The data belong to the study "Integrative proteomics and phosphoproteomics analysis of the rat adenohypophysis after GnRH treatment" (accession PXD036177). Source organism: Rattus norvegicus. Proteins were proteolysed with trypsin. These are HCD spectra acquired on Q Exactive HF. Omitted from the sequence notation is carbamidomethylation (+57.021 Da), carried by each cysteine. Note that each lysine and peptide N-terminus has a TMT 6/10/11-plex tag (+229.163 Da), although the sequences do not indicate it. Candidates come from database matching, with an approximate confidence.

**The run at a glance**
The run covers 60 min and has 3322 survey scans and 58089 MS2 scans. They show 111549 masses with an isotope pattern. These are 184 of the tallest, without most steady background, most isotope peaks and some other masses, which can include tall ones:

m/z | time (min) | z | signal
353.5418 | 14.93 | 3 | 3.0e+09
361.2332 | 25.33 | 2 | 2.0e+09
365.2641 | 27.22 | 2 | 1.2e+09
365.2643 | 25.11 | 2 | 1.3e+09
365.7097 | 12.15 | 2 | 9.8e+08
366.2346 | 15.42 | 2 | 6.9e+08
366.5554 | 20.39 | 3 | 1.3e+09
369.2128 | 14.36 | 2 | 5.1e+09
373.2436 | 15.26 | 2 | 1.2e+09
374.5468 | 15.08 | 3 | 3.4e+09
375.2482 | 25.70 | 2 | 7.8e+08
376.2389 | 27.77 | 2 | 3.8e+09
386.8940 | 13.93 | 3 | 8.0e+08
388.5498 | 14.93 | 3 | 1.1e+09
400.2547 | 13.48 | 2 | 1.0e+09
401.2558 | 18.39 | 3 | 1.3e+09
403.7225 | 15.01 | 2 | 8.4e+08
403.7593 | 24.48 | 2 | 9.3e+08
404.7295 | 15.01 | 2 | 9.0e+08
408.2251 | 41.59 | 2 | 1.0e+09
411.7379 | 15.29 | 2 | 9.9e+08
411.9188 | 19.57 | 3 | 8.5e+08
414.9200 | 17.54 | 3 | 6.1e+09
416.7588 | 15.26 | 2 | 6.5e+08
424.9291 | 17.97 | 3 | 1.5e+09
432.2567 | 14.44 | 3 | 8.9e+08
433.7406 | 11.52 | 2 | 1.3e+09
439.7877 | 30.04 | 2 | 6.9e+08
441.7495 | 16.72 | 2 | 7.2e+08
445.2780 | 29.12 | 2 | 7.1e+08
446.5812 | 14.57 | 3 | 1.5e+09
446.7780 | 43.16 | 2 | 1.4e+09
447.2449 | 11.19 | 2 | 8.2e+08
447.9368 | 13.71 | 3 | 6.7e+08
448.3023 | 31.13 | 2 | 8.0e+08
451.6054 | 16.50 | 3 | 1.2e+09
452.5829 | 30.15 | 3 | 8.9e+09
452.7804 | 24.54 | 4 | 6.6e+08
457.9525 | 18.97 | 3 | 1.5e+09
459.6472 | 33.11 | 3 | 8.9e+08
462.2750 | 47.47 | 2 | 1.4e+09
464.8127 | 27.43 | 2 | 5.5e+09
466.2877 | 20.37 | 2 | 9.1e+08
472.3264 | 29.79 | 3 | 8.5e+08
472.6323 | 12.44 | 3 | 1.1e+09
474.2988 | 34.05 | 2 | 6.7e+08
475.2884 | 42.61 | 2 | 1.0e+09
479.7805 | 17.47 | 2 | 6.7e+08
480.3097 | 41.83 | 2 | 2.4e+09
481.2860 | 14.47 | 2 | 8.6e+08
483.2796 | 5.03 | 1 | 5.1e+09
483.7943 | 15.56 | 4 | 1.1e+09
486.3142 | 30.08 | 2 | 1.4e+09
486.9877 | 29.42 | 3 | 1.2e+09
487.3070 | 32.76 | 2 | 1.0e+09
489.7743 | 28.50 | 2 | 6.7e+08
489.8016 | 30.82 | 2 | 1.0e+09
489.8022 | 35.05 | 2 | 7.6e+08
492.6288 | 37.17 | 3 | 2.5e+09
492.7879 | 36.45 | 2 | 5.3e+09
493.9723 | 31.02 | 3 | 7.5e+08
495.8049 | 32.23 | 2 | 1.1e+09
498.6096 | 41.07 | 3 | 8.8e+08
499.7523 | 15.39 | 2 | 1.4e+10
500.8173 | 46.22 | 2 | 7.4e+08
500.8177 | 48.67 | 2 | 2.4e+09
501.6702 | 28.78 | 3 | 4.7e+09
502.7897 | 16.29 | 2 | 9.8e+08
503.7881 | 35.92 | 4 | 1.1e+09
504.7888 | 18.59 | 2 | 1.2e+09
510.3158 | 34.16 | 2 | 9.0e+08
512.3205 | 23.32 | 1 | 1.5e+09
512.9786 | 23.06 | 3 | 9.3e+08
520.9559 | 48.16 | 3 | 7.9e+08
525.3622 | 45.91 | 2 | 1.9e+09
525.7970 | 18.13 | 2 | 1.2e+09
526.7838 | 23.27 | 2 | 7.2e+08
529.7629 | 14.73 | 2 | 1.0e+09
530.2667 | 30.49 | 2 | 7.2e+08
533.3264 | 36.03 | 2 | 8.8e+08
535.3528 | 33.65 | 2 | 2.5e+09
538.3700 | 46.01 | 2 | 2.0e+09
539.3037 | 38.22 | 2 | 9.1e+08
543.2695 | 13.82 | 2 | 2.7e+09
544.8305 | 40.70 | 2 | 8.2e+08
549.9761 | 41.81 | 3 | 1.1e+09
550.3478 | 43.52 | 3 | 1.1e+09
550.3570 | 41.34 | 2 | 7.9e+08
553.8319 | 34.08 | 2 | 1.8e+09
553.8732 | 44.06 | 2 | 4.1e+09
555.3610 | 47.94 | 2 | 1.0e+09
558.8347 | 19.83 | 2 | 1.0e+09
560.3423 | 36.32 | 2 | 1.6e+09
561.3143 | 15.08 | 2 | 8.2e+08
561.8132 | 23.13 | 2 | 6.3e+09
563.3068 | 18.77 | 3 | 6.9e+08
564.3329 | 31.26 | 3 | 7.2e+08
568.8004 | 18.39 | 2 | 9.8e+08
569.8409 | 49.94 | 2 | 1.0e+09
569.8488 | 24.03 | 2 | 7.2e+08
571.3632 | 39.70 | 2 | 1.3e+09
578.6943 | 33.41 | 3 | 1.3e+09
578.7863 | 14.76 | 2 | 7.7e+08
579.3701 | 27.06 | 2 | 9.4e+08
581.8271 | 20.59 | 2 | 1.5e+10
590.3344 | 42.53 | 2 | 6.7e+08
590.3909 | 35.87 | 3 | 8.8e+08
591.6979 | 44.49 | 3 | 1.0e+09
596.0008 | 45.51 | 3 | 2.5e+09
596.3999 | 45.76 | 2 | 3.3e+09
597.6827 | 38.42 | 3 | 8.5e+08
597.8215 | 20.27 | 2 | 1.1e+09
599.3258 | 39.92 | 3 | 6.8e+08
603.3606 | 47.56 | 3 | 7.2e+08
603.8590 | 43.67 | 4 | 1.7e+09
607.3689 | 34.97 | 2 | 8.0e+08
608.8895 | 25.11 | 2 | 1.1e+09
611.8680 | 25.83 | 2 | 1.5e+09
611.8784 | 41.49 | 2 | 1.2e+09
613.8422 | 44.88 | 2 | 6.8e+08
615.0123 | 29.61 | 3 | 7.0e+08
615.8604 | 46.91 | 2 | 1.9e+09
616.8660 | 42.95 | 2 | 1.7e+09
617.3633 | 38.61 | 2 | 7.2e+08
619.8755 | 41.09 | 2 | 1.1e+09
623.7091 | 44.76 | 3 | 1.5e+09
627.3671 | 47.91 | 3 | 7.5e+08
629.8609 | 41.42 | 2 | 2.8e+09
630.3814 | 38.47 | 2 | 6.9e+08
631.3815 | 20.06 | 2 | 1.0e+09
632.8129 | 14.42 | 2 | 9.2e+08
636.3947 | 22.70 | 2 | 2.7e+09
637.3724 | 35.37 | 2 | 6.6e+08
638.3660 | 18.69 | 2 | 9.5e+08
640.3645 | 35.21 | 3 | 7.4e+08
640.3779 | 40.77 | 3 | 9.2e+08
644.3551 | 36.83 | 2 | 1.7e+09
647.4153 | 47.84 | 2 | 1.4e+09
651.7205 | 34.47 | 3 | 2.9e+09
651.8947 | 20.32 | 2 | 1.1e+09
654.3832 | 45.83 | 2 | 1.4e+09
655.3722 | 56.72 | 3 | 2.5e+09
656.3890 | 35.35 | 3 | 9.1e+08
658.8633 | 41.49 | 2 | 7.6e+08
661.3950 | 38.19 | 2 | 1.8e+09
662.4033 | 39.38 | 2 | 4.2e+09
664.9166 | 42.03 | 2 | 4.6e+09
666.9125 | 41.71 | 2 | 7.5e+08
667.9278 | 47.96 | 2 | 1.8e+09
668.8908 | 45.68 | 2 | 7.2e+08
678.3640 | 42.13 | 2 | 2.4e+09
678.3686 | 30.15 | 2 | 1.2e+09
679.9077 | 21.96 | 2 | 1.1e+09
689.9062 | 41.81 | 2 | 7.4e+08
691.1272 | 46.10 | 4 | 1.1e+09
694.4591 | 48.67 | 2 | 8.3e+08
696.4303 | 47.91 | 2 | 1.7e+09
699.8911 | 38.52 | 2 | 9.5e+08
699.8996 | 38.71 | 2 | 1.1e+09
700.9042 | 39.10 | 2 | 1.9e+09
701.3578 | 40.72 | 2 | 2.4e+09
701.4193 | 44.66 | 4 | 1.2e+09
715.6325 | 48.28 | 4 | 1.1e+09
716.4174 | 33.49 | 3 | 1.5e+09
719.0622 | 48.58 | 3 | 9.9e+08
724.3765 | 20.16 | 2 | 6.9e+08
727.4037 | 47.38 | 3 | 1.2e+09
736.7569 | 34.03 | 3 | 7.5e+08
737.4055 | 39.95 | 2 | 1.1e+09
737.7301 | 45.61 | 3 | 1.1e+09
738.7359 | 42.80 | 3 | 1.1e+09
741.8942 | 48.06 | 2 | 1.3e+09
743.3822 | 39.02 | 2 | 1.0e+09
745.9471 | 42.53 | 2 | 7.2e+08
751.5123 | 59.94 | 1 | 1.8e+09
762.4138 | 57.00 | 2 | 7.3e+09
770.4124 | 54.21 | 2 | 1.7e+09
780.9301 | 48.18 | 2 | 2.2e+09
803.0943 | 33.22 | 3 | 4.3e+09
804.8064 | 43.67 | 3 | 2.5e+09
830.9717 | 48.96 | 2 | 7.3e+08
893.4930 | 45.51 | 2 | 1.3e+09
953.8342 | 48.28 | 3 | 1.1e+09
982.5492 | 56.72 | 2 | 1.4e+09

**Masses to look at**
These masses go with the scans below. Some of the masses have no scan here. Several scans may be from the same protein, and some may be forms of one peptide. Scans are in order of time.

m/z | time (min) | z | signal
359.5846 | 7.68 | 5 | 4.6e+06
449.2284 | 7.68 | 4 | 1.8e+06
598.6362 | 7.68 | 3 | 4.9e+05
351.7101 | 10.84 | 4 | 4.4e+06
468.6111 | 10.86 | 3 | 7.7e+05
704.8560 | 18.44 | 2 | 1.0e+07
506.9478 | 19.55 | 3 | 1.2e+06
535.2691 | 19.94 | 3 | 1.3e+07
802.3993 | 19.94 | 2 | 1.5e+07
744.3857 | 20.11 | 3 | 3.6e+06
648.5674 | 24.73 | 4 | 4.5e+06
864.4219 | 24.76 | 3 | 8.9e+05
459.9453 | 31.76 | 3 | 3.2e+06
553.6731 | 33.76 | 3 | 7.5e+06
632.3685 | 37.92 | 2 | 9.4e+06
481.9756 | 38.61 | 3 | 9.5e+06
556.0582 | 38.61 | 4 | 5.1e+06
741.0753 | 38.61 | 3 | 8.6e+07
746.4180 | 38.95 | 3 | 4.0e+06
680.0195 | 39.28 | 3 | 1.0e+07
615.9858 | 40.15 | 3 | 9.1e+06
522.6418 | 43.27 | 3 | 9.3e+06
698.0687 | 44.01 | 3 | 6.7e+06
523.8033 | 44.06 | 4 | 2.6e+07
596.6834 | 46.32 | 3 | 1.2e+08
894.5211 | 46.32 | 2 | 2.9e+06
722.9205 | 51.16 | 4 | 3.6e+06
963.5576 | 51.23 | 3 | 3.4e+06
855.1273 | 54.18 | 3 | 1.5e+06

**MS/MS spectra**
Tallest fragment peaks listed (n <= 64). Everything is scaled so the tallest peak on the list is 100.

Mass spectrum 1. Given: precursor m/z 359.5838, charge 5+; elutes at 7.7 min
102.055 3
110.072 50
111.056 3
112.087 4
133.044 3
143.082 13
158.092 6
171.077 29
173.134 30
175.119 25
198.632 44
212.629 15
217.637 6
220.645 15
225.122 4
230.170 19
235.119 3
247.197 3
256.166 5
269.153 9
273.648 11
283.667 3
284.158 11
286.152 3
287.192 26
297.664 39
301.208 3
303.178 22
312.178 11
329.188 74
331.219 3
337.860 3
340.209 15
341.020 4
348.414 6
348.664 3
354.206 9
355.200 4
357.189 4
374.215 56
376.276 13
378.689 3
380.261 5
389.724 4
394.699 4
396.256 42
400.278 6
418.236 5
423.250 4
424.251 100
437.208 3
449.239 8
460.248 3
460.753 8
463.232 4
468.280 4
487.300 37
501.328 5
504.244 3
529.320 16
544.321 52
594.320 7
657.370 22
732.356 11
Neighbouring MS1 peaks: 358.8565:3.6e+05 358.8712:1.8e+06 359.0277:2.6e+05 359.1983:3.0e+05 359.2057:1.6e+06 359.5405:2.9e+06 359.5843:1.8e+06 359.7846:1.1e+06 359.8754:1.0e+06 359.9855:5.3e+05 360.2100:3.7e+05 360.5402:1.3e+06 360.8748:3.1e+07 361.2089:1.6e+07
Interpreted peaks: 376.276 -> y1 +K; 394.699 -> y4(2+) +CDH; 463.232 -> y5(2+) +H; 732.356 -> y9(2+); 331.219 -> b1 +T; 468.280 -> b2 +H; 378.689 -> b4(2+) +QC; 110.072 -> immonium H; 133.044 -> immonium C(cam); 230.170 -> tag ion
Ranked matches: {"THQCLHCDHK": 0.90}
From: Zinc finger protein X-linked (Zfx, A0A096MJI1)

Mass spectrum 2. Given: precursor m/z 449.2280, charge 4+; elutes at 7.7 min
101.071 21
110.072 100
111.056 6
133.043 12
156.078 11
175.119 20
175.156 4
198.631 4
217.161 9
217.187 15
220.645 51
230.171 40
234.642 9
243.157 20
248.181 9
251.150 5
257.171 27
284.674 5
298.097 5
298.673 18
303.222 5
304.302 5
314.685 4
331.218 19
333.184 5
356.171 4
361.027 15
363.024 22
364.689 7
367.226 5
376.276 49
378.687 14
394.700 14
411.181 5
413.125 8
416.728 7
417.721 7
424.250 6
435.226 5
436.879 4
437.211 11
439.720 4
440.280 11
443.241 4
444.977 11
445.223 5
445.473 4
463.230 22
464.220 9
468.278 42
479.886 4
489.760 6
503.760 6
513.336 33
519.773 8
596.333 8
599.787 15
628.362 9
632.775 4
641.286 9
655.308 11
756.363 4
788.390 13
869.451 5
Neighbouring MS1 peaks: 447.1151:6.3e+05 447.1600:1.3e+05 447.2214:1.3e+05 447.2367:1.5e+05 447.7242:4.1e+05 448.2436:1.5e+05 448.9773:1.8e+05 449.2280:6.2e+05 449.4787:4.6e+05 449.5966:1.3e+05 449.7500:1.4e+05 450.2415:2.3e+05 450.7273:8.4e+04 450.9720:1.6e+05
Same neutral mass as scan 1, at another charge and at about the same time. Recurring here: scan 1's b1, b2, b4(2+), y1, y4(2+) and y5(2+).
Interpreted peaks: 376.276 -> y1 +K; 513.336 -> y2 +H; 257.171 -> y2(2+); 628.362 -> y3 +D; 314.685 -> y3(2+); 788.390 -> y4 +C; 394.700 -> y4(2+); 463.230 -> y5(2+) +H; 519.773 -> y6(2+) +L; 599.787 -> y7(2+) +C; 331.218 -> b1 +T; 468.278 -> b2 +H; 234.642 -> b2(2+); 596.333 -> b3 +Q; 298.673 -> b3(2+); 756.363 -> b4 +C; 378.687 -> b4(2+); 869.451 -> b5 +L; 435.226 -> b5(2+); 503.760 -> b6(2+) +H; 641.286 -> b8(2+) +CD; 655.308 -> y8-NH3(2+); 632.775 -> b8-NH3(2+); 303.222 -> a1; 440.280 -> a2; 444.977 -> p-NH3(4+); 251.150 -> internal LH; 298.097 -> internal HC; 411.181 -> internal CLH; 413.125 -> internal HCD; 101.071 -> immonium Q; 110.072 -> immonium H; 133.043 -> immonium C(cam); 230.171 -> tag ion
Ranked matches: {"THQCLHCDHK": 0.99}
From: Zinc finger protein X-linked (Zfx, A0A096MJI1)

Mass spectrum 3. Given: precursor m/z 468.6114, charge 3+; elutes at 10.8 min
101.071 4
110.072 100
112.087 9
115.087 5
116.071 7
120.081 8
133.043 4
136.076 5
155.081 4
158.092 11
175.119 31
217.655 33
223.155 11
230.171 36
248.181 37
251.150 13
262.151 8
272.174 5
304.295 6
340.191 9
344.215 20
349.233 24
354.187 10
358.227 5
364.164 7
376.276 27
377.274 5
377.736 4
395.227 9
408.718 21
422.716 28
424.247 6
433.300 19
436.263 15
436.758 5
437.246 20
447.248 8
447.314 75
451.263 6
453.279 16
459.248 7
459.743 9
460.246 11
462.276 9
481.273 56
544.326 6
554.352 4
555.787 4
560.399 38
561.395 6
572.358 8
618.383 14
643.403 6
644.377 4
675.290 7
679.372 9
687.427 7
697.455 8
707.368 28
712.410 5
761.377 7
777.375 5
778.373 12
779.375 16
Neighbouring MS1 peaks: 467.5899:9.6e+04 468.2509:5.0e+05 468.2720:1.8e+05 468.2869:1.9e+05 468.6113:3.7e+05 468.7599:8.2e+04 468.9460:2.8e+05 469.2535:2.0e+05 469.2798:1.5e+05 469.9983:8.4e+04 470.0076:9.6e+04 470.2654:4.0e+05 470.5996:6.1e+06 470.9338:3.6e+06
Interpreted peaks: 376.276 -> y1 +K; 447.314 -> y2 +A; 560.399 -> y3 +L; 697.455 -> y4 +H; 349.233 -> y4(2+); 462.276 -> y6(2+) +PE; 344.215 -> b1 +N; 481.273 -> b2 +H; 707.368 -> b4 +PE; 354.187 -> b4(2+); 422.716 -> b5(2+) +H; 453.279 -> a2; 679.372 -> a4; 223.155 -> internal HL-CO; 251.150 -> internal HL; 364.164 -> internal HPE; 110.072 -> immonium H; 230.171 -> tag ion
Ranked matches: {"NHPEHLAK": 0.99}
From: Zinc finger protein X-linked (Zfx, A0A096MJI1)

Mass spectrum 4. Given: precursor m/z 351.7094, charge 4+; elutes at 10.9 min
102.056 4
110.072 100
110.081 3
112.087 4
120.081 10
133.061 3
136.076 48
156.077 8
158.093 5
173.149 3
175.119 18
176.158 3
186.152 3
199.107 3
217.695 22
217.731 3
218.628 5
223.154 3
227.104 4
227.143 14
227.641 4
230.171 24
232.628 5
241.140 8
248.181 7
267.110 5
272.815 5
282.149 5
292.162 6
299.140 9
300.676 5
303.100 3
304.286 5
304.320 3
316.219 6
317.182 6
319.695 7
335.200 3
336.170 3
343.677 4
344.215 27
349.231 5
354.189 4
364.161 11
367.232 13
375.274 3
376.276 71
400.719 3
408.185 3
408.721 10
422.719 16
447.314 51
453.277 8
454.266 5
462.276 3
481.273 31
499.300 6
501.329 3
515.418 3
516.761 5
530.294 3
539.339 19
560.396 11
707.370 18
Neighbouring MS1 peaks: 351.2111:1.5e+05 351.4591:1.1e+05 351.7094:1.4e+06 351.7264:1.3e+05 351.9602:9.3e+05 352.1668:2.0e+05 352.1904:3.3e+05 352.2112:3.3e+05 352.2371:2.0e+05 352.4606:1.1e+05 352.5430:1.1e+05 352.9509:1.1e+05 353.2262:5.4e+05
Same neutral mass as scan 3, at another charge and at about the same time. The peaks in common include scan 3's b4, b4(2+), b5(2+), y1, y2, y3, y4(2+) and y6(2+).
Interpreted peaks: 376.276 -> y1 +K; 447.314 -> y2 +A; 560.396 -> y3 +L; 349.231 -> y4(2+) +H; 462.276 -> y6(2+) +PE; 344.215 -> b1 +N; 481.273 -> b2 +H; 241.140 -> b2(2+); 707.370 -> b4 +PE; 354.189 -> b4(2+); 422.719 -> b5(2+) +H; 282.149 -> b5(3+); 232.628 -> b2-NH3(2+); 316.219 -> a1; 453.277 -> a2; 199.107 -> internal PE-CO; 227.104 -> internal PE; 267.110 -> internal EH; 364.161 -> internal HPE; 102.056 -> immonium E; 110.072 -> immonium H; 230.171 -> tag ion
Ranked matches: {"NHPEHLAK": 0.99}
From: Zinc finger protein X-linked (Zfx, A0A096MJI1)

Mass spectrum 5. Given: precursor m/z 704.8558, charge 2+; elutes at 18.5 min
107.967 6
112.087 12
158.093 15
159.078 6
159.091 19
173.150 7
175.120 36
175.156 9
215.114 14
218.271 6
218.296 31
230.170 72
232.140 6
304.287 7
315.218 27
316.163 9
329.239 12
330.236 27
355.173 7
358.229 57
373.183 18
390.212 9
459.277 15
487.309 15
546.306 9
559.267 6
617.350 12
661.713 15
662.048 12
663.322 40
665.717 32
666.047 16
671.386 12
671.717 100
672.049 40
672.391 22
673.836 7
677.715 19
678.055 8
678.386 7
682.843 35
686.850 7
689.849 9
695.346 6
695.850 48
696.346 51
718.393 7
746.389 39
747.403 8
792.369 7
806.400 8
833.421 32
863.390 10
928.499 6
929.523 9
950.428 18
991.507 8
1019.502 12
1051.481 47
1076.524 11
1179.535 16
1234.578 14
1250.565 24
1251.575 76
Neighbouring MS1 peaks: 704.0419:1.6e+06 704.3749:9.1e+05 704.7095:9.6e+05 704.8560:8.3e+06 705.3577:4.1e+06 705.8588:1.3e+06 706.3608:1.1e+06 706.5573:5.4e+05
Interpreted peaks: 175.120 -> y1 +R; 232.140 -> y2 +G; 390.212 -> y4 +GT; 663.322 -> y6 +SW; 792.369 -> y7 +E; 950.428 -> y9 +SA; 1051.481 -> y10 +T; 358.229 -> b1 +Q; 459.277 -> b2 +T; 546.306 -> b3 +S; 617.350 -> b4 +A; 746.389 -> b5 +E; 833.421 -> b6 +S; 1019.502 -> b7 +W; 1076.524 -> b8 +G; 1234.578 -> b10 +TG; 158.093 -> y1-NH3; 215.114 -> y2-NH3; 316.163 -> y3-NH3; 373.183 -> y4-NH3; 559.267 -> y5-NH3; 330.236 -> a1; 718.393 -> a5; 991.507 -> a7; 695.850 -> p-H2O(2+); 696.346 -> p-NH3(2+); 159.078 -> internal SA; 112.087 -> immonium R-NH3; 159.091 -> immonium W; 230.170 -> tag ion
Ranked matches: {"QTSAESWGTGR": 0.99}
From: Large ribosomal subunit protein uL4 (Rpl4, P50878)

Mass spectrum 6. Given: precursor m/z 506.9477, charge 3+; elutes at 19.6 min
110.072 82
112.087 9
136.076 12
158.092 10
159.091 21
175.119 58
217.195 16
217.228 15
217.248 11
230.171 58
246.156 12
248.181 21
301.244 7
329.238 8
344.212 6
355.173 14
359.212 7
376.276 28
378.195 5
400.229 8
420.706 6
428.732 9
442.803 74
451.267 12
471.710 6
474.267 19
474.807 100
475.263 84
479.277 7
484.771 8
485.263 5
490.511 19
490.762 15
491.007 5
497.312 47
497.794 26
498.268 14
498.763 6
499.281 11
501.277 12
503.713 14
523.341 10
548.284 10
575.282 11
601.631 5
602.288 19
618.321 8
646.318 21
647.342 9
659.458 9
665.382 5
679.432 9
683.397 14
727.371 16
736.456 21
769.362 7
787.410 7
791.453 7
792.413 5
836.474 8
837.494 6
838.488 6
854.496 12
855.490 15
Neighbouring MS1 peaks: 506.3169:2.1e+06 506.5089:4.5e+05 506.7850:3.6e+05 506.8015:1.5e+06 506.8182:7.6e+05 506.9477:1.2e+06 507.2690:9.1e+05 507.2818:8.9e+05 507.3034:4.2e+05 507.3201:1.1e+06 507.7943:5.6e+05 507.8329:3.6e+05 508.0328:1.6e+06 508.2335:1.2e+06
Interpreted peaks: 376.276 -> y1 +K; 523.341 -> y2 +F; 679.432 -> y4 +GV; 736.456 -> y5 +G; 575.282 -> b3 +ACN; 646.318 -> b4 +A; 420.706 -> b6(2+) +HG; 618.321 -> a4; 501.277 -> p-NH3(3+); 110.072 -> immonium H; 230.171 -> tag ion
Ranked matches: {"ACNAHGGVFK": 0.99}
From: HECT domain E3 ubiquitin protein ligase 4 (Hectd4, A0A8I5ZZM0)

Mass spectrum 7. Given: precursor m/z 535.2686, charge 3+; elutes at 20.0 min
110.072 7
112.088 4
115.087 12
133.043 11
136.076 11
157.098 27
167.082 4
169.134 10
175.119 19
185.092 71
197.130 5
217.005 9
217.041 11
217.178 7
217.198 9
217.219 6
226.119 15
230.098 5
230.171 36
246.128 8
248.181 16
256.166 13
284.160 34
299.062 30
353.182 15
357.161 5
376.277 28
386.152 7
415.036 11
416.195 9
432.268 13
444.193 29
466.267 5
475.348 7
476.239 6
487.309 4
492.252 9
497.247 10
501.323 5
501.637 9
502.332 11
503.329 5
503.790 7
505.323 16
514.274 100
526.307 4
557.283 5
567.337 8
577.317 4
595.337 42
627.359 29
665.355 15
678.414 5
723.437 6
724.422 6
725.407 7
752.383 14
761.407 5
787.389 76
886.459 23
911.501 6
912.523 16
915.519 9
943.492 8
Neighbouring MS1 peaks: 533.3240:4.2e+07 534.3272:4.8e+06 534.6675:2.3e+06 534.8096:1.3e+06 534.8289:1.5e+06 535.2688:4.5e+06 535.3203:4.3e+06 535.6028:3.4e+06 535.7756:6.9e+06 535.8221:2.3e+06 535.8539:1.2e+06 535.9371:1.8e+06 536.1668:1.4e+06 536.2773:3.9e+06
Interpreted peaks: 376.277 -> y1 +K; 505.323 -> y2 +E; 665.355 -> y3 +C; 752.383 -> y4 +S; 432.268 -> b2 +TT; 595.337 -> b3 +Y; 487.309 -> y2-H2O; 577.317 -> b3-H2O; 567.337 -> a3; 133.043 -> immonium C(cam); 136.076 -> immonium Y; 230.171 -> tag ion
Ranked matches: {"TTYPCSCEK": 0.99}
From: CD82 antigen (Cd82, O70352)

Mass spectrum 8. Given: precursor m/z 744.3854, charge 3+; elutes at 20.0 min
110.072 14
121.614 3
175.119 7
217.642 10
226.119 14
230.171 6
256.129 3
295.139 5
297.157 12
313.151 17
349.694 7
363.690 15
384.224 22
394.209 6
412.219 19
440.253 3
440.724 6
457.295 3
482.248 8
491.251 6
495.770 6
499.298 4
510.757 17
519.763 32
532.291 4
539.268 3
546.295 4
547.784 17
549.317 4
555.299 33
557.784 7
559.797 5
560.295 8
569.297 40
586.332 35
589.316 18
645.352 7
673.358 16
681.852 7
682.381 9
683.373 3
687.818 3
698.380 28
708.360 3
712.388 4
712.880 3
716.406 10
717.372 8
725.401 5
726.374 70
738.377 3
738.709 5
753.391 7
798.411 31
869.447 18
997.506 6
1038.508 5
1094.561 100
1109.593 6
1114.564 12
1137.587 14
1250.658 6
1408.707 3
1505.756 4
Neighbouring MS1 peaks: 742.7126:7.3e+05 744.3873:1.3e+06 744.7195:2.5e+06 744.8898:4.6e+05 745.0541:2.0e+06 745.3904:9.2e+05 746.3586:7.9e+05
Interpreted peaks: 175.119 -> y1 +R; 499.298 -> y5; 586.332 -> y6 +S; 798.411 -> y8 +PD; 869.447 -> y9 +A; 997.506 -> y10 +Q; 1094.561 -> y11 +P; 547.784 -> y11(2+); 1250.658 -> y13 +GV; 1408.707 -> y15 +GT; 753.391 -> y16(2+) +P; 532.291 -> b4; 589.316 -> b5 +G; 726.374 -> b6 +H; 363.690 -> b6(2+); 412.219 -> b7(2+) +P; 440.724 -> b8(2+) +G; 491.251 -> b9(2+) +T; 1038.508 -> b10 +G; 519.763 -> b10(2+); 1137.587 -> b11 +V; 569.297 -> b11(2+); 681.852 -> b13(2+) +PQ; 717.372 -> b14(2+) +A; 539.268 -> y11-NH3(2+); 708.360 -> b6-H2O; 482.248 -> b9-H2O(2+); 510.757 -> b10-H2O(2+); 560.295 -> b11-H2O(2+); 698.380 -> a6; 1109.593 -> a11; 738.377 -> p-H2O(3+); 738.709 -> p-NH3(3+); 226.119 -> internal PQ; 256.129 -> internal PGT; 297.157 -> internal PQA; 313.151 -> internal PGTG; 394.209 -> internal PQAP; 110.072 -> immonium H; 230.171 -> tag ion
Ranked matches: {"GSGTGHPGTGVPQAPDSPAGVR": 0.99}
From: Beta-1-syntrophin (Sntb1, A6HRH8)

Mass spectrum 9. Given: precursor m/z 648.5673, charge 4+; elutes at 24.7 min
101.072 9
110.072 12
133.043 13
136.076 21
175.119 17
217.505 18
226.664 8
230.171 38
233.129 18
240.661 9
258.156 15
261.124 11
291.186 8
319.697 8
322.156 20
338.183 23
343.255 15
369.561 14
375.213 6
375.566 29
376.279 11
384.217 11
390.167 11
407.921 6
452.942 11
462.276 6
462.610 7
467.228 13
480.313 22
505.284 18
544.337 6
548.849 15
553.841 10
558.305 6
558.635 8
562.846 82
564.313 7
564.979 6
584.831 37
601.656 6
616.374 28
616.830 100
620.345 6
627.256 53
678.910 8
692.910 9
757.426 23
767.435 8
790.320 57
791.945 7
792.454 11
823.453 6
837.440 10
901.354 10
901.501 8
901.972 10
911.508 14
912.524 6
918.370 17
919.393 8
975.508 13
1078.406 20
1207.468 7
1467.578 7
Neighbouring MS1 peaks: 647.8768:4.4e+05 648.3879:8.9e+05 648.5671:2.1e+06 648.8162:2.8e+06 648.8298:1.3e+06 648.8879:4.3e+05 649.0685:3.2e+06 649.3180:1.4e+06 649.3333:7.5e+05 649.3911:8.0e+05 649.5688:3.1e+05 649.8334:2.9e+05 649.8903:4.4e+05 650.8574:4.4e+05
Interpreted peaks: 175.119 -> y1 +R; 338.183 -> y2 +Y; 467.228 -> y3 +E; 627.256 -> y4 +C; 790.320 -> y5 +Y; 918.370 -> y6 +Q; 1078.406 -> y7 +C; 1207.468 -> y8 +E; 1467.578 -> y10 +PY; 343.255 -> b1 +I; 480.313 -> b2 +H; 240.661 -> b2(2+); 291.186 -> b3(2+) +T; 319.697 -> b4(2+) +G; 767.435 -> b5 +E; 384.217 -> b5(2+); 562.846 -> b6(2+) +K; 375.566 -> b6(3+); 407.921 -> b7(3+) +P; 692.910 -> b8(2+) +Y; 462.276 -> b8(3+); 757.426 -> b9(2+) +E; 505.284 -> b9(3+); 837.440 -> b10(2+) +C; 558.635 -> b10(3+); 901.354 -> y6-NH3; 375.213 -> b5-H2O(2+); 553.841 -> b6-H2O(2+); 233.129 -> internal PY-CO; 261.124 -> internal PY; 390.167 -> internal PYE; 101.072 -> immonium Q; 110.072 -> immonium H; 133.043 -> immonium C(cam); 136.076 -> immonium Y; 230.171 -> tag ion; 462.610 -> b8(3+) 13C
Ranked matches: {"IHTGEKPYECQYCEYR": 0.99}
From: Zinc finger protein X-linked (Zfx, A0A096MJI1)

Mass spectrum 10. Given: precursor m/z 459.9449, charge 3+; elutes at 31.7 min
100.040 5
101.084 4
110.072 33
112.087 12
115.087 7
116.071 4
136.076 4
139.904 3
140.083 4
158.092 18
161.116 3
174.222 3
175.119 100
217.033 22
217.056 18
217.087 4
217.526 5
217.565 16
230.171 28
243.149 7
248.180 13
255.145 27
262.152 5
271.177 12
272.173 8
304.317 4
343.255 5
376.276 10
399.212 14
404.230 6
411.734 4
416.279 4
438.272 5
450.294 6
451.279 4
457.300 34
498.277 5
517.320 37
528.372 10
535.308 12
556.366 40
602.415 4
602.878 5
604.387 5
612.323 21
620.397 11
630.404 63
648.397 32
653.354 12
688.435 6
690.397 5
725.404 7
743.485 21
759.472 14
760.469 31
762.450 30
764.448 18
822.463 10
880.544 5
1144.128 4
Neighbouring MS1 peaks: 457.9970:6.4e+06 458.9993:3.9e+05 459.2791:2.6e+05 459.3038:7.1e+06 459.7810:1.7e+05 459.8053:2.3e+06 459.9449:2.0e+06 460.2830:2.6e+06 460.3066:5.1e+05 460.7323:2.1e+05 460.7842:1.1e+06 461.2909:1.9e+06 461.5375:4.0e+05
Interpreted peaks: 175.119 -> y1 +R; 262.152 -> y2 +S; 399.212 -> y3 +H; 498.277 -> y4 +V; 612.323 -> y5 +N; 725.404 -> y6 +L; 822.463 -> y7 +P; 411.734 -> y7(2+); 343.255 -> b1 +L; 457.300 -> b2 +N; 556.366 -> b3 +V; 880.544 -> b6 +PLN; 158.092 -> y1-NH3; 528.372 -> a3; 110.072 -> immonium H; 112.087 -> immonium R-NH3; 230.171 -> tag ion
Ranked matches: {"LNVPLNVHSR": 0.99}
From: TatD DNase domain containing 3 (Tatdn3, M0R5U3)

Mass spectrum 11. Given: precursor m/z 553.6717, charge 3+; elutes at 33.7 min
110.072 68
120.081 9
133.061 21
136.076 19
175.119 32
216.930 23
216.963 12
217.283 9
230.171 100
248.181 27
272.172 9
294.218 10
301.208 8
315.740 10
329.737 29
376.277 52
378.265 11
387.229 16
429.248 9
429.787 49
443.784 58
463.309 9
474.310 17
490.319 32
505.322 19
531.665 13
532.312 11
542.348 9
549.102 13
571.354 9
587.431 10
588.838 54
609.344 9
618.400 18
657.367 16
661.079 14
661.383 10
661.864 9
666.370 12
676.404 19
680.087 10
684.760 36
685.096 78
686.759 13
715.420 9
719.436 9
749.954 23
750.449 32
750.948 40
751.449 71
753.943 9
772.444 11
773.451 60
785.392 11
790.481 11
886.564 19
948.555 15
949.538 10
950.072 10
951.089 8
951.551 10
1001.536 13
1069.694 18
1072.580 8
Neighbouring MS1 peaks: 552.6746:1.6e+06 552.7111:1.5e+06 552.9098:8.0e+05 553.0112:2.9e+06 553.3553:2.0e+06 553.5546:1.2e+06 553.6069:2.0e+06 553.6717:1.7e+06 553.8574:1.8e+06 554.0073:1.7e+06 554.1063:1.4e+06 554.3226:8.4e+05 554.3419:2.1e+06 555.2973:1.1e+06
Interpreted peaks: 376.277 -> y1 +K; 490.319 -> y2 +N; 676.404 -> y3 +W; 773.451 -> y4 +P; 387.229 -> y4(2+); 1001.536 -> y6 +PM; 1072.580 -> y7 +A; 587.431 -> b1 +K; 294.218 -> b1(2+); 329.737 -> b2(2+) +A; 378.265 -> b3(2+) +P; 886.564 -> b4 +M; 443.784 -> b4(2+); 230.171 -> tag ion
Ranked matches: {"KAPMPWNK": 0.99}
From: tRNA (cytosine(34)-C(5))-methyltransferase (Nsun2, D4A3S8)

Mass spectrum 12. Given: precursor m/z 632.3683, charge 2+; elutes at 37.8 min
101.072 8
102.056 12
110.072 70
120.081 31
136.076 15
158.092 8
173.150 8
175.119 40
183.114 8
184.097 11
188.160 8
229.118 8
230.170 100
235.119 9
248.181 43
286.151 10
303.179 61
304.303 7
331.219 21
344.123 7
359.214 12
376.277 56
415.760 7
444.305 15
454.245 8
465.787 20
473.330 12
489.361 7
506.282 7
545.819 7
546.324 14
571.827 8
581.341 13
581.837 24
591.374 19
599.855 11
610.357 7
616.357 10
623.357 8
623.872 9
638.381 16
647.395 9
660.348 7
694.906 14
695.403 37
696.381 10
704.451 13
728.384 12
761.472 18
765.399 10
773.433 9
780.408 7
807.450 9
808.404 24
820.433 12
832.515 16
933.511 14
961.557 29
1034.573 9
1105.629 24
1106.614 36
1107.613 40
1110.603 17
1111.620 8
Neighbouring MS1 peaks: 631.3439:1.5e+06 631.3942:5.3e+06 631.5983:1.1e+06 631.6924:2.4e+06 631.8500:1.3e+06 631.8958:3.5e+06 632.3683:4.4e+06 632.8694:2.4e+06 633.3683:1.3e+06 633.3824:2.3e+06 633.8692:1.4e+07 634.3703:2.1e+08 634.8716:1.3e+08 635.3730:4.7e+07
Interpreted peaks: 175.119 -> y1 +R; 303.179 -> y2 +Q; 820.433 -> y7; 933.511 -> y8 +L; 331.219 -> b1 +T; 444.305 -> b2 +L; 591.374 -> b3 +F; 704.451 -> b4 +L; 761.472 -> b5 +G; 832.515 -> b6 +A; 961.557 -> b7 +E; 158.092 -> y1-NH3; 286.151 -> y2-NH3; 623.357 -> p-H2O(2+); 101.072 -> immonium Q; 102.056 -> immonium E; 120.081 -> immonium F; 230.170 -> tag ion
Ranked matches: {"TLFLGAEQR": 0.99}
From: Polypeptide N-acetylgalactosaminyltransferase 10 (Galnt10, Q925R7)

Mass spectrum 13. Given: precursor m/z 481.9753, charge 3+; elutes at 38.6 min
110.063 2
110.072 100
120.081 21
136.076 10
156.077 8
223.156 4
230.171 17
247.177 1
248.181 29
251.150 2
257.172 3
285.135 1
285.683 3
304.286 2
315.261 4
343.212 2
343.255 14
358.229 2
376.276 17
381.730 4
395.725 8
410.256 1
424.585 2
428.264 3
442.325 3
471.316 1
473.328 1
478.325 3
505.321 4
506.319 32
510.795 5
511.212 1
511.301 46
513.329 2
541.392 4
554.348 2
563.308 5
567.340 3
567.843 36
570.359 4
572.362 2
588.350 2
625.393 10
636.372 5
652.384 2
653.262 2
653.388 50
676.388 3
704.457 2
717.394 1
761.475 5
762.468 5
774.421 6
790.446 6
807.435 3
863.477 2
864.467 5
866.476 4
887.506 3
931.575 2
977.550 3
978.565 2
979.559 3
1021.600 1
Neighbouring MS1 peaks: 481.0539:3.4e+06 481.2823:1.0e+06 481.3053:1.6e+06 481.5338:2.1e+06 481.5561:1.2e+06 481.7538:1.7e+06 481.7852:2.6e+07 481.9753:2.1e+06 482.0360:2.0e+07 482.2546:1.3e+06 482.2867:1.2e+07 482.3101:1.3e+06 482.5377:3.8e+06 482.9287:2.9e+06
Interpreted peaks: 376.276 -> y1 +K; 513.329 -> y2 +H; 257.172 -> y2(2+); 570.359 -> y3 +G; 285.683 -> y3(2+); 442.325 -> b2 +VL; 541.392 -> b3 +V; 704.457 -> b4 +Y; 761.475 -> b5 +G; 931.575 -> b7 +LG; 110.072 -> immonium H; 136.076 -> immonium Y; 230.171 -> tag ion
Ranked matches: {"VLVYGLGHK": 0.95}
From: HECT domain E3 ubiquitin protein ligase 4 (Hectd4, A0A8I5ZZM0)

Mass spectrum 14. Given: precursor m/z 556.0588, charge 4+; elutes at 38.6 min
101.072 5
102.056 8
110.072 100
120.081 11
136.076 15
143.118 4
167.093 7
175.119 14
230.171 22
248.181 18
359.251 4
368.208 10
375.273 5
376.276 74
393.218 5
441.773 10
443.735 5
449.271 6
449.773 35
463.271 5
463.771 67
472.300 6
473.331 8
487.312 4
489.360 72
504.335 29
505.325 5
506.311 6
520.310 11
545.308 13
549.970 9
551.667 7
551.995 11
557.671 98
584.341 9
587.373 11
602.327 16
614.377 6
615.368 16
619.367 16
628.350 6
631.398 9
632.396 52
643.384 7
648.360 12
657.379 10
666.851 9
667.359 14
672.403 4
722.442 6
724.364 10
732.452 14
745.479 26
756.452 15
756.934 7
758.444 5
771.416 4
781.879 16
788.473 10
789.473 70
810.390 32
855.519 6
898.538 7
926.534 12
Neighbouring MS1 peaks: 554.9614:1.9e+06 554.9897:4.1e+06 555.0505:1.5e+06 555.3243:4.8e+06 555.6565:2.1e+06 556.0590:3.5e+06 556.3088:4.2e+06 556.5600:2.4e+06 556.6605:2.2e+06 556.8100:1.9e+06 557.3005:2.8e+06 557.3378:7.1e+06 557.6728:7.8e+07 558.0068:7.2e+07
Interpreted peaks: 376.276 -> y1 +K; 489.360 -> y2 +I; 463.771 -> b6(2+); 545.308 -> b7(2+) +Y; 602.327 -> b8(2+) +N; 666.851 -> b9(2+) +E; 724.364 -> b10(2+) +D; 781.879 -> b11(2+) +N(+0.98); 810.390 -> b12(2+) +G; 359.251 -> y1-NH3; 102.056 -> immonium E; 136.076 -> immonium Y; 230.171 -> tag ion; 667.359 -> b9(2+) 13C
Ranked matches: {"RGPCIIYNEDN(+0.98)GIIK": 0.98}
From: Large ribosomal subunit protein uL4 (Rpl4, P50878)

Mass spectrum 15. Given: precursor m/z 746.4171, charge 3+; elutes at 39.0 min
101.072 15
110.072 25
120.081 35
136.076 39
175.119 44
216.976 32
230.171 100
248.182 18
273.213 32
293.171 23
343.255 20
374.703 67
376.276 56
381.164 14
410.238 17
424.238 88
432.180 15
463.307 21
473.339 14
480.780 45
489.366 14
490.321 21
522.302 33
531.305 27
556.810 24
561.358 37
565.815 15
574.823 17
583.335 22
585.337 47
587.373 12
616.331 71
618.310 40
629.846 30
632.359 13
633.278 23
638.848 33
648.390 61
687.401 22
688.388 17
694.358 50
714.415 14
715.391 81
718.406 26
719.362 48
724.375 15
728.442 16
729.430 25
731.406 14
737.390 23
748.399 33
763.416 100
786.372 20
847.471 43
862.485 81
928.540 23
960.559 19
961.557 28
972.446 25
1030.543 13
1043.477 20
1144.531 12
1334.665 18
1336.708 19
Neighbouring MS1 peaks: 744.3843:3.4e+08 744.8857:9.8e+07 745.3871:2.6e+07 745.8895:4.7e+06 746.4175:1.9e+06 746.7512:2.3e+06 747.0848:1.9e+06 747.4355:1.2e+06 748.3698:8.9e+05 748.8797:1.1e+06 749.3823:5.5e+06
Interpreted peaks: 376.276 -> y1 +K; 490.321 -> y2 +N; 561.358 -> y3 +A; 648.390 -> y4 +S; 763.416 -> y5 +N(+0.98); 862.485 -> y6 +V; 961.557 -> y7 +V; 585.337 -> b3 +FAH; 293.171 -> b3(2+); 748.399 -> b4 +Y; 374.703 -> b4(2+); 847.471 -> b5 +V; 424.238 -> b5(2+); 960.559 -> b6 +I; 480.780 -> b6(2+); 531.305 -> b7(2+) +T; 574.823 -> b8(2+) +S; 638.848 -> b9(2+) +Q; 688.388 -> b10(2+) +V; 522.302 -> b7-H2O(2+); 565.815 -> b8-H2O(2+); 629.846 -> b9-H2O(2+); 101.072 -> immonium Q; 110.072 -> immonium H; 120.081 -> immonium F; 136.076 -> immonium Y; 230.171 -> tag ion
Ranked matches: {"FAHYVITSQVVN(+0.98)SANK": 0.99}
From: Inter-alpha-trypsin inhibitor heavy chain H1 (Itih1, B2RYM3)

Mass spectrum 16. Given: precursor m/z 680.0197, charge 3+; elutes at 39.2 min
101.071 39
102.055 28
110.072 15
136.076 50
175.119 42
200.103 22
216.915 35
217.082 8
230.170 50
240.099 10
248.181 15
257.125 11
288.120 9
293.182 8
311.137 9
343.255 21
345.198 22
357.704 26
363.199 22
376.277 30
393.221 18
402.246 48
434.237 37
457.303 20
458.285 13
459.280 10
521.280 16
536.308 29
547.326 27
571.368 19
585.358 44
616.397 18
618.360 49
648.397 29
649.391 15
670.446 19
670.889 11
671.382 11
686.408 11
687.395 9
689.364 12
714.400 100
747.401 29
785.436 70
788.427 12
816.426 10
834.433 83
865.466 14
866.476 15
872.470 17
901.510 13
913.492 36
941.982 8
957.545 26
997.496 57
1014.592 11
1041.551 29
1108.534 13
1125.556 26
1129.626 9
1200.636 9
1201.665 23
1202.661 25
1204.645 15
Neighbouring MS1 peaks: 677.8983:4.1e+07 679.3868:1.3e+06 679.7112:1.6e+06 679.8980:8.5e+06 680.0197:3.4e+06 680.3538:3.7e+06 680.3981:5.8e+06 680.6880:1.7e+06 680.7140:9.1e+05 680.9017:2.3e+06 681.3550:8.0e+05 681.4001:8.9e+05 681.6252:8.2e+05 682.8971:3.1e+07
Interpreted peaks: 175.119 -> y1 +R; 363.199 -> y3 +ST; 434.237 -> y4 +A; 547.326 -> y5 +L; 618.360 -> y6 +A; 747.401 -> y7 +E; 834.433 -> y8 +S; 997.496 -> y9 +Y; 1125.556 -> y10 +Q; 343.255 -> b1 +L; 457.303 -> b2 +N; 585.358 -> b3 +Q; 714.400 -> b4 +E; 785.436 -> b5 +A; 913.492 -> b6 +Q; 1041.551 -> b7 +Q; 816.426 -> y8-H2O; 1108.534 -> y10-NH3; 686.408 -> a4; 200.103 -> internal AQ; 217.082 -> internal SE; 257.125 -> internal QQ; 288.120 -> internal SEA; 101.071 -> immonium Q; 102.055 -> immonium E; 136.076 -> immonium Y; 230.170 -> tag ion
Ranked matches: {"LNQEAQQYSEALASTR": 0.99}
From: Golgi-associated plant pathogenesis-related protein 1 (Glipr2, A0A8I5ZKH6)

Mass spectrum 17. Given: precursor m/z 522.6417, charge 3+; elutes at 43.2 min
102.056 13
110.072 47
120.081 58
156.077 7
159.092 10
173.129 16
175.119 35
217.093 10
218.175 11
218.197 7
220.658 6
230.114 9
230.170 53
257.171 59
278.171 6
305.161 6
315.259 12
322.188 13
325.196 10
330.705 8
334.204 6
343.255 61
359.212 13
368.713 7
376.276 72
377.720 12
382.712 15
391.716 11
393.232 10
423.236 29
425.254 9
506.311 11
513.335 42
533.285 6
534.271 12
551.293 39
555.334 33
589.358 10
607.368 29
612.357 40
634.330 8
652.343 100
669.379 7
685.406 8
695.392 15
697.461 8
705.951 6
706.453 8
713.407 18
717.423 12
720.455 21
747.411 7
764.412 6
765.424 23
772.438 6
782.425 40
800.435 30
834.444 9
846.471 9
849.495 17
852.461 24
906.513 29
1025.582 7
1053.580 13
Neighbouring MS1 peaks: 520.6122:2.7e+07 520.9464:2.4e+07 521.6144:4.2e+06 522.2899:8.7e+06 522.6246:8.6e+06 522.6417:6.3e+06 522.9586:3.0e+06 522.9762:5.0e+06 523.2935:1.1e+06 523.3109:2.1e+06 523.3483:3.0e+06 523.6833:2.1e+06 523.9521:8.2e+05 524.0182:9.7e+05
Interpreted peaks: 376.276 -> y1 +K; 513.335 -> y2 +H; 257.171 -> y2(2+); 330.705 -> y3(2+) +F; 717.423 -> y4 +G; 359.212 -> y4(2+); 846.471 -> y5 +E; 393.232 -> b1 +Y; 506.311 -> b2 +L; 607.368 -> b3 +T; 720.455 -> b4 +L; 849.495 -> b5 +E; 906.513 -> b6 +G; 1053.580 -> b7 +F; 322.188 -> y3-NH3(2+); 589.358 -> b3-H2O; 1025.582 -> a7; 102.056 -> immonium E; 110.072 -> immonium H; 120.081 -> immonium F; 230.170 -> tag ion
Ranked matches: {"YLTLEGFHK": 0.99}
From: HECT domain E3 ubiquitin protein ligase 4 (Hectd4, A0A8I5ZZM0)
Further peaks fit a co-eluting peptide: LPDGTSLTQTFR/3 at m/z 522.29, with 175.119 -> y1; 423.236 -> y3; 551.293 -> y4; 555.334 -> b3; 612.357 -> b4; 652.343 -> y5; 713.407 -> b5; 765.424 -> y6; 800.435 -> b6; 852.461 -> y7

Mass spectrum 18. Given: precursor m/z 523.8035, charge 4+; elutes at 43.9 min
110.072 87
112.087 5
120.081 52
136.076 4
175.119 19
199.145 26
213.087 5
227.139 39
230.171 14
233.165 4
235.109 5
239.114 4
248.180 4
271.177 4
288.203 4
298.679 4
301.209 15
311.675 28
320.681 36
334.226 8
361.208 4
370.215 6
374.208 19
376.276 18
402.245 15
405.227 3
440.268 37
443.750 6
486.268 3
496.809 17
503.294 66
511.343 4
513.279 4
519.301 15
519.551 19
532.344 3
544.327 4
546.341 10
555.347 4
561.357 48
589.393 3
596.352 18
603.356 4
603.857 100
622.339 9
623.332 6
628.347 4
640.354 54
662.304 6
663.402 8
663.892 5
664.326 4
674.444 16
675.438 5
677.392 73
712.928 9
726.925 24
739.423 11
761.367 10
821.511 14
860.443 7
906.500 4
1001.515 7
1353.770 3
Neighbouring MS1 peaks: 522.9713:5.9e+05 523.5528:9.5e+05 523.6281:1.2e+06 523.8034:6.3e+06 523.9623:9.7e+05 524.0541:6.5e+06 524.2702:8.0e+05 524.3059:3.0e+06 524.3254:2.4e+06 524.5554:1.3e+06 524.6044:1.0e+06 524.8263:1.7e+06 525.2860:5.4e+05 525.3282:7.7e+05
Interpreted peaks: 175.119 -> y1 +R; 288.203 -> y2 +L; 402.245 -> y3 +N; 503.294 -> y4 +T; 640.354 -> y5 +H; 320.681 -> y5(2+); 739.423 -> y6 +V; 370.215 -> y6(2+); 443.750 -> y7(2+) +F; 1001.515 -> y8 +N(+0.98); 405.227 -> y10(3+) +IV; 301.209 -> b1 +A; 511.343 -> b3 +PI; 334.226 -> b4(2+) +R; 440.268 -> b6(2+) +PD; 496.809 -> b7(2+) +I; 546.341 -> b8(2+) +V; 603.857 -> b9(2+) +N(+0.98); 1353.770 -> b10 +F; 677.392 -> b10(2+); 726.925 -> b11(2+) +V; 271.177 -> y2-NH3; 486.268 -> y4-NH3; 622.339 -> y5-H2O; 623.332 -> y5-NH3; 311.675 -> y5-H2O(2+); 361.208 -> y6-H2O(2+); 519.301 -> p-H2O(4+); 519.551 -> p-NH3(4+); 213.087 -> internal PD; 239.114 -> internal HT; 110.072 -> immonium H; 112.087 -> immonium R-NH3; 120.081 -> immonium F; 230.171 -> tag ion
Ranked matches: {"APIRPDIVN(+0.98)FVHTNLR": 0.99}
From: Large ribosomal subunit protein uL4 (Rpl4, P50878)

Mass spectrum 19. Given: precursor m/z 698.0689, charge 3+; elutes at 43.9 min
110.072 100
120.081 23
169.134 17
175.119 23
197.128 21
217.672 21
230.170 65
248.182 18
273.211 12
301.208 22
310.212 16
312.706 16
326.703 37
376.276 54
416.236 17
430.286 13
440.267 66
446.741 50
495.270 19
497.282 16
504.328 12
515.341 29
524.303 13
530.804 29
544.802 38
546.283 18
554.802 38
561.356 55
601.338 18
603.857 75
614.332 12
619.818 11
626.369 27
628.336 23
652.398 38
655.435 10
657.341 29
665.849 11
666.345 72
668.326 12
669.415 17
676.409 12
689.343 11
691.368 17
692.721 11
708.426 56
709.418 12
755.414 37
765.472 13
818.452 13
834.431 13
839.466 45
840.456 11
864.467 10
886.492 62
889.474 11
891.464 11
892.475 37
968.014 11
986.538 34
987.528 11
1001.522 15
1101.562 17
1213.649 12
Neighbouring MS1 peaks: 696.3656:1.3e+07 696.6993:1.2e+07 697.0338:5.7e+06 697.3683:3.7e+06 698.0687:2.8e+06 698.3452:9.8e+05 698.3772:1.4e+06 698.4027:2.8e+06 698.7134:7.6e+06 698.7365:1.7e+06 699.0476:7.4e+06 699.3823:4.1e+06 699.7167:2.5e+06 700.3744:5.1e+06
Interpreted peaks: 175.119 -> y1 +R; 886.492 -> y7; 1001.522 -> y8 +N(+0.98); 301.208 -> b1 +A; 440.267 -> b6(2+); 603.857 -> b9(2+) +IVN(+0.98); 839.466 -> y14-NH3(2+); 273.211 -> a1; 110.072 -> immonium H; 120.081 -> immonium F; 230.170 -> tag ion
Ranked matches: {"APIRPDIVN(+0.98)FVHTNLR": 0.50}
From: Large ribosomal subunit protein uL4 (Rpl4, P50878), if the peptide is right

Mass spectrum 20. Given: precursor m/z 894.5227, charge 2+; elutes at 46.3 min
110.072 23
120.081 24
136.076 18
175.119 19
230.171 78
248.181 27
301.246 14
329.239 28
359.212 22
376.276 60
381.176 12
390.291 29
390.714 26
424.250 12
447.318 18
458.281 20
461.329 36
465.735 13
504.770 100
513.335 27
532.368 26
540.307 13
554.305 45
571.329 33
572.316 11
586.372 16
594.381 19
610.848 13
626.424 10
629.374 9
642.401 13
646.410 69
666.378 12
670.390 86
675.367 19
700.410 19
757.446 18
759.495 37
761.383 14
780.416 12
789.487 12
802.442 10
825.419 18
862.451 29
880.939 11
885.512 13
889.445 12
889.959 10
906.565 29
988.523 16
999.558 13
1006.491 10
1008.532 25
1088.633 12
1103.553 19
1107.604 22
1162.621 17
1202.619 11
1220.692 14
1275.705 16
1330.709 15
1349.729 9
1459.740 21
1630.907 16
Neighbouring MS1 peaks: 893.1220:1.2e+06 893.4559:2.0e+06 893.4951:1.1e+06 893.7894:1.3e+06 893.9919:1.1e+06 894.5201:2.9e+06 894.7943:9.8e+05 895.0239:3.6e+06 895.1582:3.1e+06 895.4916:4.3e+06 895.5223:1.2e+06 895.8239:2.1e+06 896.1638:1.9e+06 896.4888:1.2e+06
Interpreted peaks: 376.276 -> y1 +K; 513.335 -> y2 +H; 626.424 -> y3 +L; 789.487 -> y4 +Y; 1088.633 -> y7 +GLE; 359.212 -> b1 +E; 458.281 -> b2 +V; 700.410 -> b4 +LE; 999.558 -> b7 +GLE; 1162.621 -> b8 +Y; 1275.705 -> b9 +L; 885.512 -> p-H2O(2+); 110.072 -> immonium H; 136.076 -> immonium Y; 230.171 -> tag ion
Ranked matches: {"EVLEGLEYLHK": 0.99}
From: Serine/threonine-protein kinase OSR1 (Oxsr1, A0A8I5ZNK2)

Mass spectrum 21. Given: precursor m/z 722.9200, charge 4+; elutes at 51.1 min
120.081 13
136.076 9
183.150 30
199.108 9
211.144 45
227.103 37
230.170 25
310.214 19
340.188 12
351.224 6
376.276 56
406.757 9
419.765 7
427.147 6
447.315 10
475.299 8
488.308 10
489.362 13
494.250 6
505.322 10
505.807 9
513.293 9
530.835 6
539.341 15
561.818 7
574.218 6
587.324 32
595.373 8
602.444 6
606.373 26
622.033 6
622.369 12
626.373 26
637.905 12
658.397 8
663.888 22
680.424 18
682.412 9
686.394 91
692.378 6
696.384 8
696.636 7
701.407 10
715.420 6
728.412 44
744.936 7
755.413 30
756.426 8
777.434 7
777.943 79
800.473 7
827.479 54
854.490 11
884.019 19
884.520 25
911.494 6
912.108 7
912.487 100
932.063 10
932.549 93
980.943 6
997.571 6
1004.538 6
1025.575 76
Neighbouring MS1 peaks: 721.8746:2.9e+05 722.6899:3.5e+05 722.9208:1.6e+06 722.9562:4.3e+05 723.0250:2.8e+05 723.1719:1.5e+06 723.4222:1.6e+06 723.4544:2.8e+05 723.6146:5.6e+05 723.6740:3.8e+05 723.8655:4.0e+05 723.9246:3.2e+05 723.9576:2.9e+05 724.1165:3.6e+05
Interpreted peaks: 376.276 -> y1 +K; 539.341 -> y2 +Y; 626.373 -> y3 +S; 755.413 -> y4 +E; 854.490 -> y5 +V; 606.373 -> y6(2+) +K; 663.888 -> y7(2+) +D; 728.412 -> y8(2+) +E; 777.943 -> y9(2+) +V; 827.479 -> y10(2+) +V; 884.019 -> y11(2+) +L; 932.549 -> y12(2+) +P; 622.033 -> y12(3+); 587.324 -> b3 +VEE; 686.394 -> b4 +V; 912.487 -> b6 +PE; 1025.575 -> b7 +L; 658.397 -> a4; 183.150 -> internal LP-CO; 199.108 -> internal PE-CO; 211.144 -> internal LP; 227.103 -> internal PE; 310.214 -> internal PLV; 340.188 -> internal PEL; 701.407 -> internal VEDK; 136.076 -> immonium Y; 230.170 -> tag ion; 622.369 -> y12(3+) 13C; 884.520 -> y11(2+) 13C
Ranked matches: {"VEEVPELPLVVEDKVESYK": 0.99}
From: Large ribosomal subunit protein uL4 (Rpl4, P50878)

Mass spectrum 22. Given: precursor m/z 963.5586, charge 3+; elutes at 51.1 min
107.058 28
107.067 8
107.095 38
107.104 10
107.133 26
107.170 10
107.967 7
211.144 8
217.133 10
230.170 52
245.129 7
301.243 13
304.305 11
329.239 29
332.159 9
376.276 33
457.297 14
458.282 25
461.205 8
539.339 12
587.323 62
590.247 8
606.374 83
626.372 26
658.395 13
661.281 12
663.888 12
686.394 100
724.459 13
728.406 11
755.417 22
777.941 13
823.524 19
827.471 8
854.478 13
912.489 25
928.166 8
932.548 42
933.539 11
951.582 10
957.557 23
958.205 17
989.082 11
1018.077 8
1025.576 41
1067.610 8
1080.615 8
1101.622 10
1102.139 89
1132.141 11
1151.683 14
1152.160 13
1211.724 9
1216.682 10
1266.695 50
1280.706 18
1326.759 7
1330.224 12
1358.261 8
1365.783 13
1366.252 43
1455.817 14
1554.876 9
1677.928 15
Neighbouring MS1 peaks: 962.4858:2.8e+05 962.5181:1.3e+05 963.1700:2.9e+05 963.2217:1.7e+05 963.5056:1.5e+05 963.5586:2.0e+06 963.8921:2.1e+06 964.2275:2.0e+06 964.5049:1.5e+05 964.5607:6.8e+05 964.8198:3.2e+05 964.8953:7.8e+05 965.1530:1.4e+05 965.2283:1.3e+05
The same neutral mass as scan 21, in a different charge state and at about the same time. Shared peaks include that scan's y4, y5, y6(2+), y7(2+), y8(2+), y9(2+), y10(2+) and y12(2+).
Interpreted peaks: 376.276 -> y1 +K; 539.339 -> y2 +Y; 626.372 -> y3 +S; 755.417 -> y4 +E; 854.478 -> y5 +V; 1211.724 -> y6 +K; 606.374 -> y6(2+); 1326.759 -> y7 +D; 663.888 -> y7(2+); 1455.817 -> y8 +E; 728.406 -> y8(2+); 1554.876 -> y9 +V; 777.941 -> y9(2+); 827.471 -> y10(2+) +V; 932.548 -> y12(2+) +PL; 989.082 -> y13(2+) +L; 1102.139 -> y15(2+) +PE; 1151.683 -> y16(2+) +V; 1280.706 -> y18(2+) +EE; 329.239 -> b1 +V; 458.282 -> b2 +E; 587.323 -> b3 +E; 686.394 -> b4 +V; 912.489 -> b6 +PE; 1025.576 -> b7 +L; 1677.928 -> b13; 1018.077 -> b14(2+) +K; 1067.610 -> b15(2+) +V; 1132.141 -> b16(2+) +E; 301.243 -> a1; 658.395 -> a4; 957.557 -> p-H2O(3+); 211.144 -> internal LP; 230.170 -> tag ion
Ranked matches: {"VEEVPELPLVVEDKVESYK": 0.99}
From: Large ribosomal subunit protein uL4 (Rpl4, P50878)

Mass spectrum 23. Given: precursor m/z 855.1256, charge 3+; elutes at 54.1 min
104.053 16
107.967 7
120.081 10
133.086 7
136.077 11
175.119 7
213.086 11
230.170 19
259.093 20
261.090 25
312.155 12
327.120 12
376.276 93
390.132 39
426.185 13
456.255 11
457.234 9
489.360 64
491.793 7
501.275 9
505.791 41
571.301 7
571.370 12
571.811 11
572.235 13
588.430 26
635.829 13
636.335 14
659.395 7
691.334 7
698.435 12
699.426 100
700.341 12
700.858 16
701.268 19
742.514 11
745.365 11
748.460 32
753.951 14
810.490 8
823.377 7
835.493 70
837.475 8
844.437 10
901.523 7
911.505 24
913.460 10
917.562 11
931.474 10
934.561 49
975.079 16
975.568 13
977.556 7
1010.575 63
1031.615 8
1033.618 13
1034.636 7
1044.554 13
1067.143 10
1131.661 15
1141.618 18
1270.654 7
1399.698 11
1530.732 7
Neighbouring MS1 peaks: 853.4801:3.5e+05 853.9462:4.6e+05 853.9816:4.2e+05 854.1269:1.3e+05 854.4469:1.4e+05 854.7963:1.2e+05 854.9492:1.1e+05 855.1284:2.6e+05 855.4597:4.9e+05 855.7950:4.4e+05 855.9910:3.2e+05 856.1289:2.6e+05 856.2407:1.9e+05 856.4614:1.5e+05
Interpreted peaks: 376.276 -> y1 +K; 489.360 -> y2 +I; 588.430 -> y3 +V; 748.460 -> y4 +C; 835.493 -> y5 +S; 934.561 -> y6 +V; 571.370 -> b3 +EVI; 699.426 -> b4 +Q; 911.505 -> b6 +PD; 1010.575 -> b7 +V; 1141.618 -> b8 +M; 1270.654 -> b9 +E; 1399.698 -> b10 +E; 1530.732 -> b11 +M; 213.086 -> internal PD; 259.093 -> internal EE; 261.090 -> internal ME; 312.155 -> internal PDV; 390.132 -> internal MEE; 572.235 -> internal PDVME; 104.053 -> immonium M; 230.170 -> tag ion
Ranked matches: {"EVIQPDVMEEMVVSCVIK": 0.99}
From: HECT domain E3 ubiquitin protein ligase 4 (Hectd4, A0A8I5ZZM0)
Further peaks fit a co-eluting peptide: EGNASGVSLLEALDTILPPTRPTDKPLR/4 at m/z 855.49, with 175.119 -> y1; 742.514 -> y4; 745.365 -> b6; 844.437 -> b7; 931.474 -> b8; 1044.554 -> b9

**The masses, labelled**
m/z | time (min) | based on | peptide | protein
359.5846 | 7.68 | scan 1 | THQCLHCDHK | Zfx
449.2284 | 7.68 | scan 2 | THQCLHCDHK | Zfx
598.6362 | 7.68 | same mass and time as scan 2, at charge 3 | THQCLHCDHK | Zfx
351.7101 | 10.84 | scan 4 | NHPEHLAK | Zfx
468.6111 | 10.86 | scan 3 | NHPEHLAK | Zfx
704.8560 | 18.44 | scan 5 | QTSAESWGTGR | Rpl4
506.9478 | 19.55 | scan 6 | ACNAHGGVFK | Hectd4
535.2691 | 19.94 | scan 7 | TTYPCSCEK | Cd82
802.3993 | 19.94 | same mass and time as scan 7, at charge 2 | TTYPCSCEK | Cd82
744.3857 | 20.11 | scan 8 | GSGTGHPGTGVPQAPDSPAGVR | Sntb1
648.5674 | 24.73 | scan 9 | IHTGEKPYECQYCEYR | Zfx
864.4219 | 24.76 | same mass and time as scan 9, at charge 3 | IHTGEKPYECQYCEYR | Zfx
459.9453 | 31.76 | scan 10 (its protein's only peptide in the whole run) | LNVPLNVHSR | Tatdn3 (rests on one peptide)
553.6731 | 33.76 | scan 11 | KAPMPWNK | Nsun2
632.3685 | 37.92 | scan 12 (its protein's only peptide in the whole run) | TLFLGAEQR | Galnt10 (rests on one peptide)
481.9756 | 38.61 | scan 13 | VLVYGLGHK | Hectd4
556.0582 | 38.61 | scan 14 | RGPCIIYNEDN(+0.98)GIIK | Rpl4
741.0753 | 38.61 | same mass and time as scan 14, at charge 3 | RGPCIIYNEDN(+0.98)GIIK | Rpl4
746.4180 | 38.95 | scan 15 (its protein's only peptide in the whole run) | FAHYVITSQVVN(+0.98)SANK | Itih1 (rests on one peptide)
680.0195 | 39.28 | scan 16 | LNQEAQQYSEALASTR | Glipr2
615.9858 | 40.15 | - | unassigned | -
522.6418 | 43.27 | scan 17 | YLTLEGFHK | Hectd4
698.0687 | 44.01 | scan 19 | APIRPDIVN(+0.98)FVHTNLR (only a guess) | Rpl4, if the peptide is right
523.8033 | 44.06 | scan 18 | APIRPDIVN(+0.98)FVHTNLR | Rpl4
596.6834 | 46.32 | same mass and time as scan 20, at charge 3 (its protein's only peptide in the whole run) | EVLEGLEYLHK | Oxsr1 (rests on one peptide)
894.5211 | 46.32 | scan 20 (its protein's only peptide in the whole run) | EVLEGLEYLHK | Oxsr1 (rests on one peptide)
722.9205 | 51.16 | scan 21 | VEEVPELPLVVEDKVESYK | Rpl4
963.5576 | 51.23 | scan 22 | VEEVPELPLVVEDKVESYK | Rpl4
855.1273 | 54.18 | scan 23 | EVIQPDVMEEMVVSCVIK | Hectd4

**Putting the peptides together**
- Scans 1, 2, 3, 4 and 9: 3 peptides of Zinc finger protein X-linked (Zfx, A0A096MJI1). These scans cover residues 472-479, 595-610 and 658-667 of its 831 residues.
- Scans 5, 14, 18, 21 and 22: 4 peptides of Large ribosomal subunit protein uL4 (Rpl4, P50878). These scans cover residues 30-45, 61-71, 144-162 and 205-219 of its 421 residues. Scan 19 may belong here too.
- Scans 6, 13, 17 and 23: 4 peptides of HECT domain E3 ubiquitin protein ligase 4 (Hectd4, A0A8I5ZZM0). These scans cover residues 1402-1419, 3129-3137, 3509-3518 and 3918-3926 of its 4506 residues.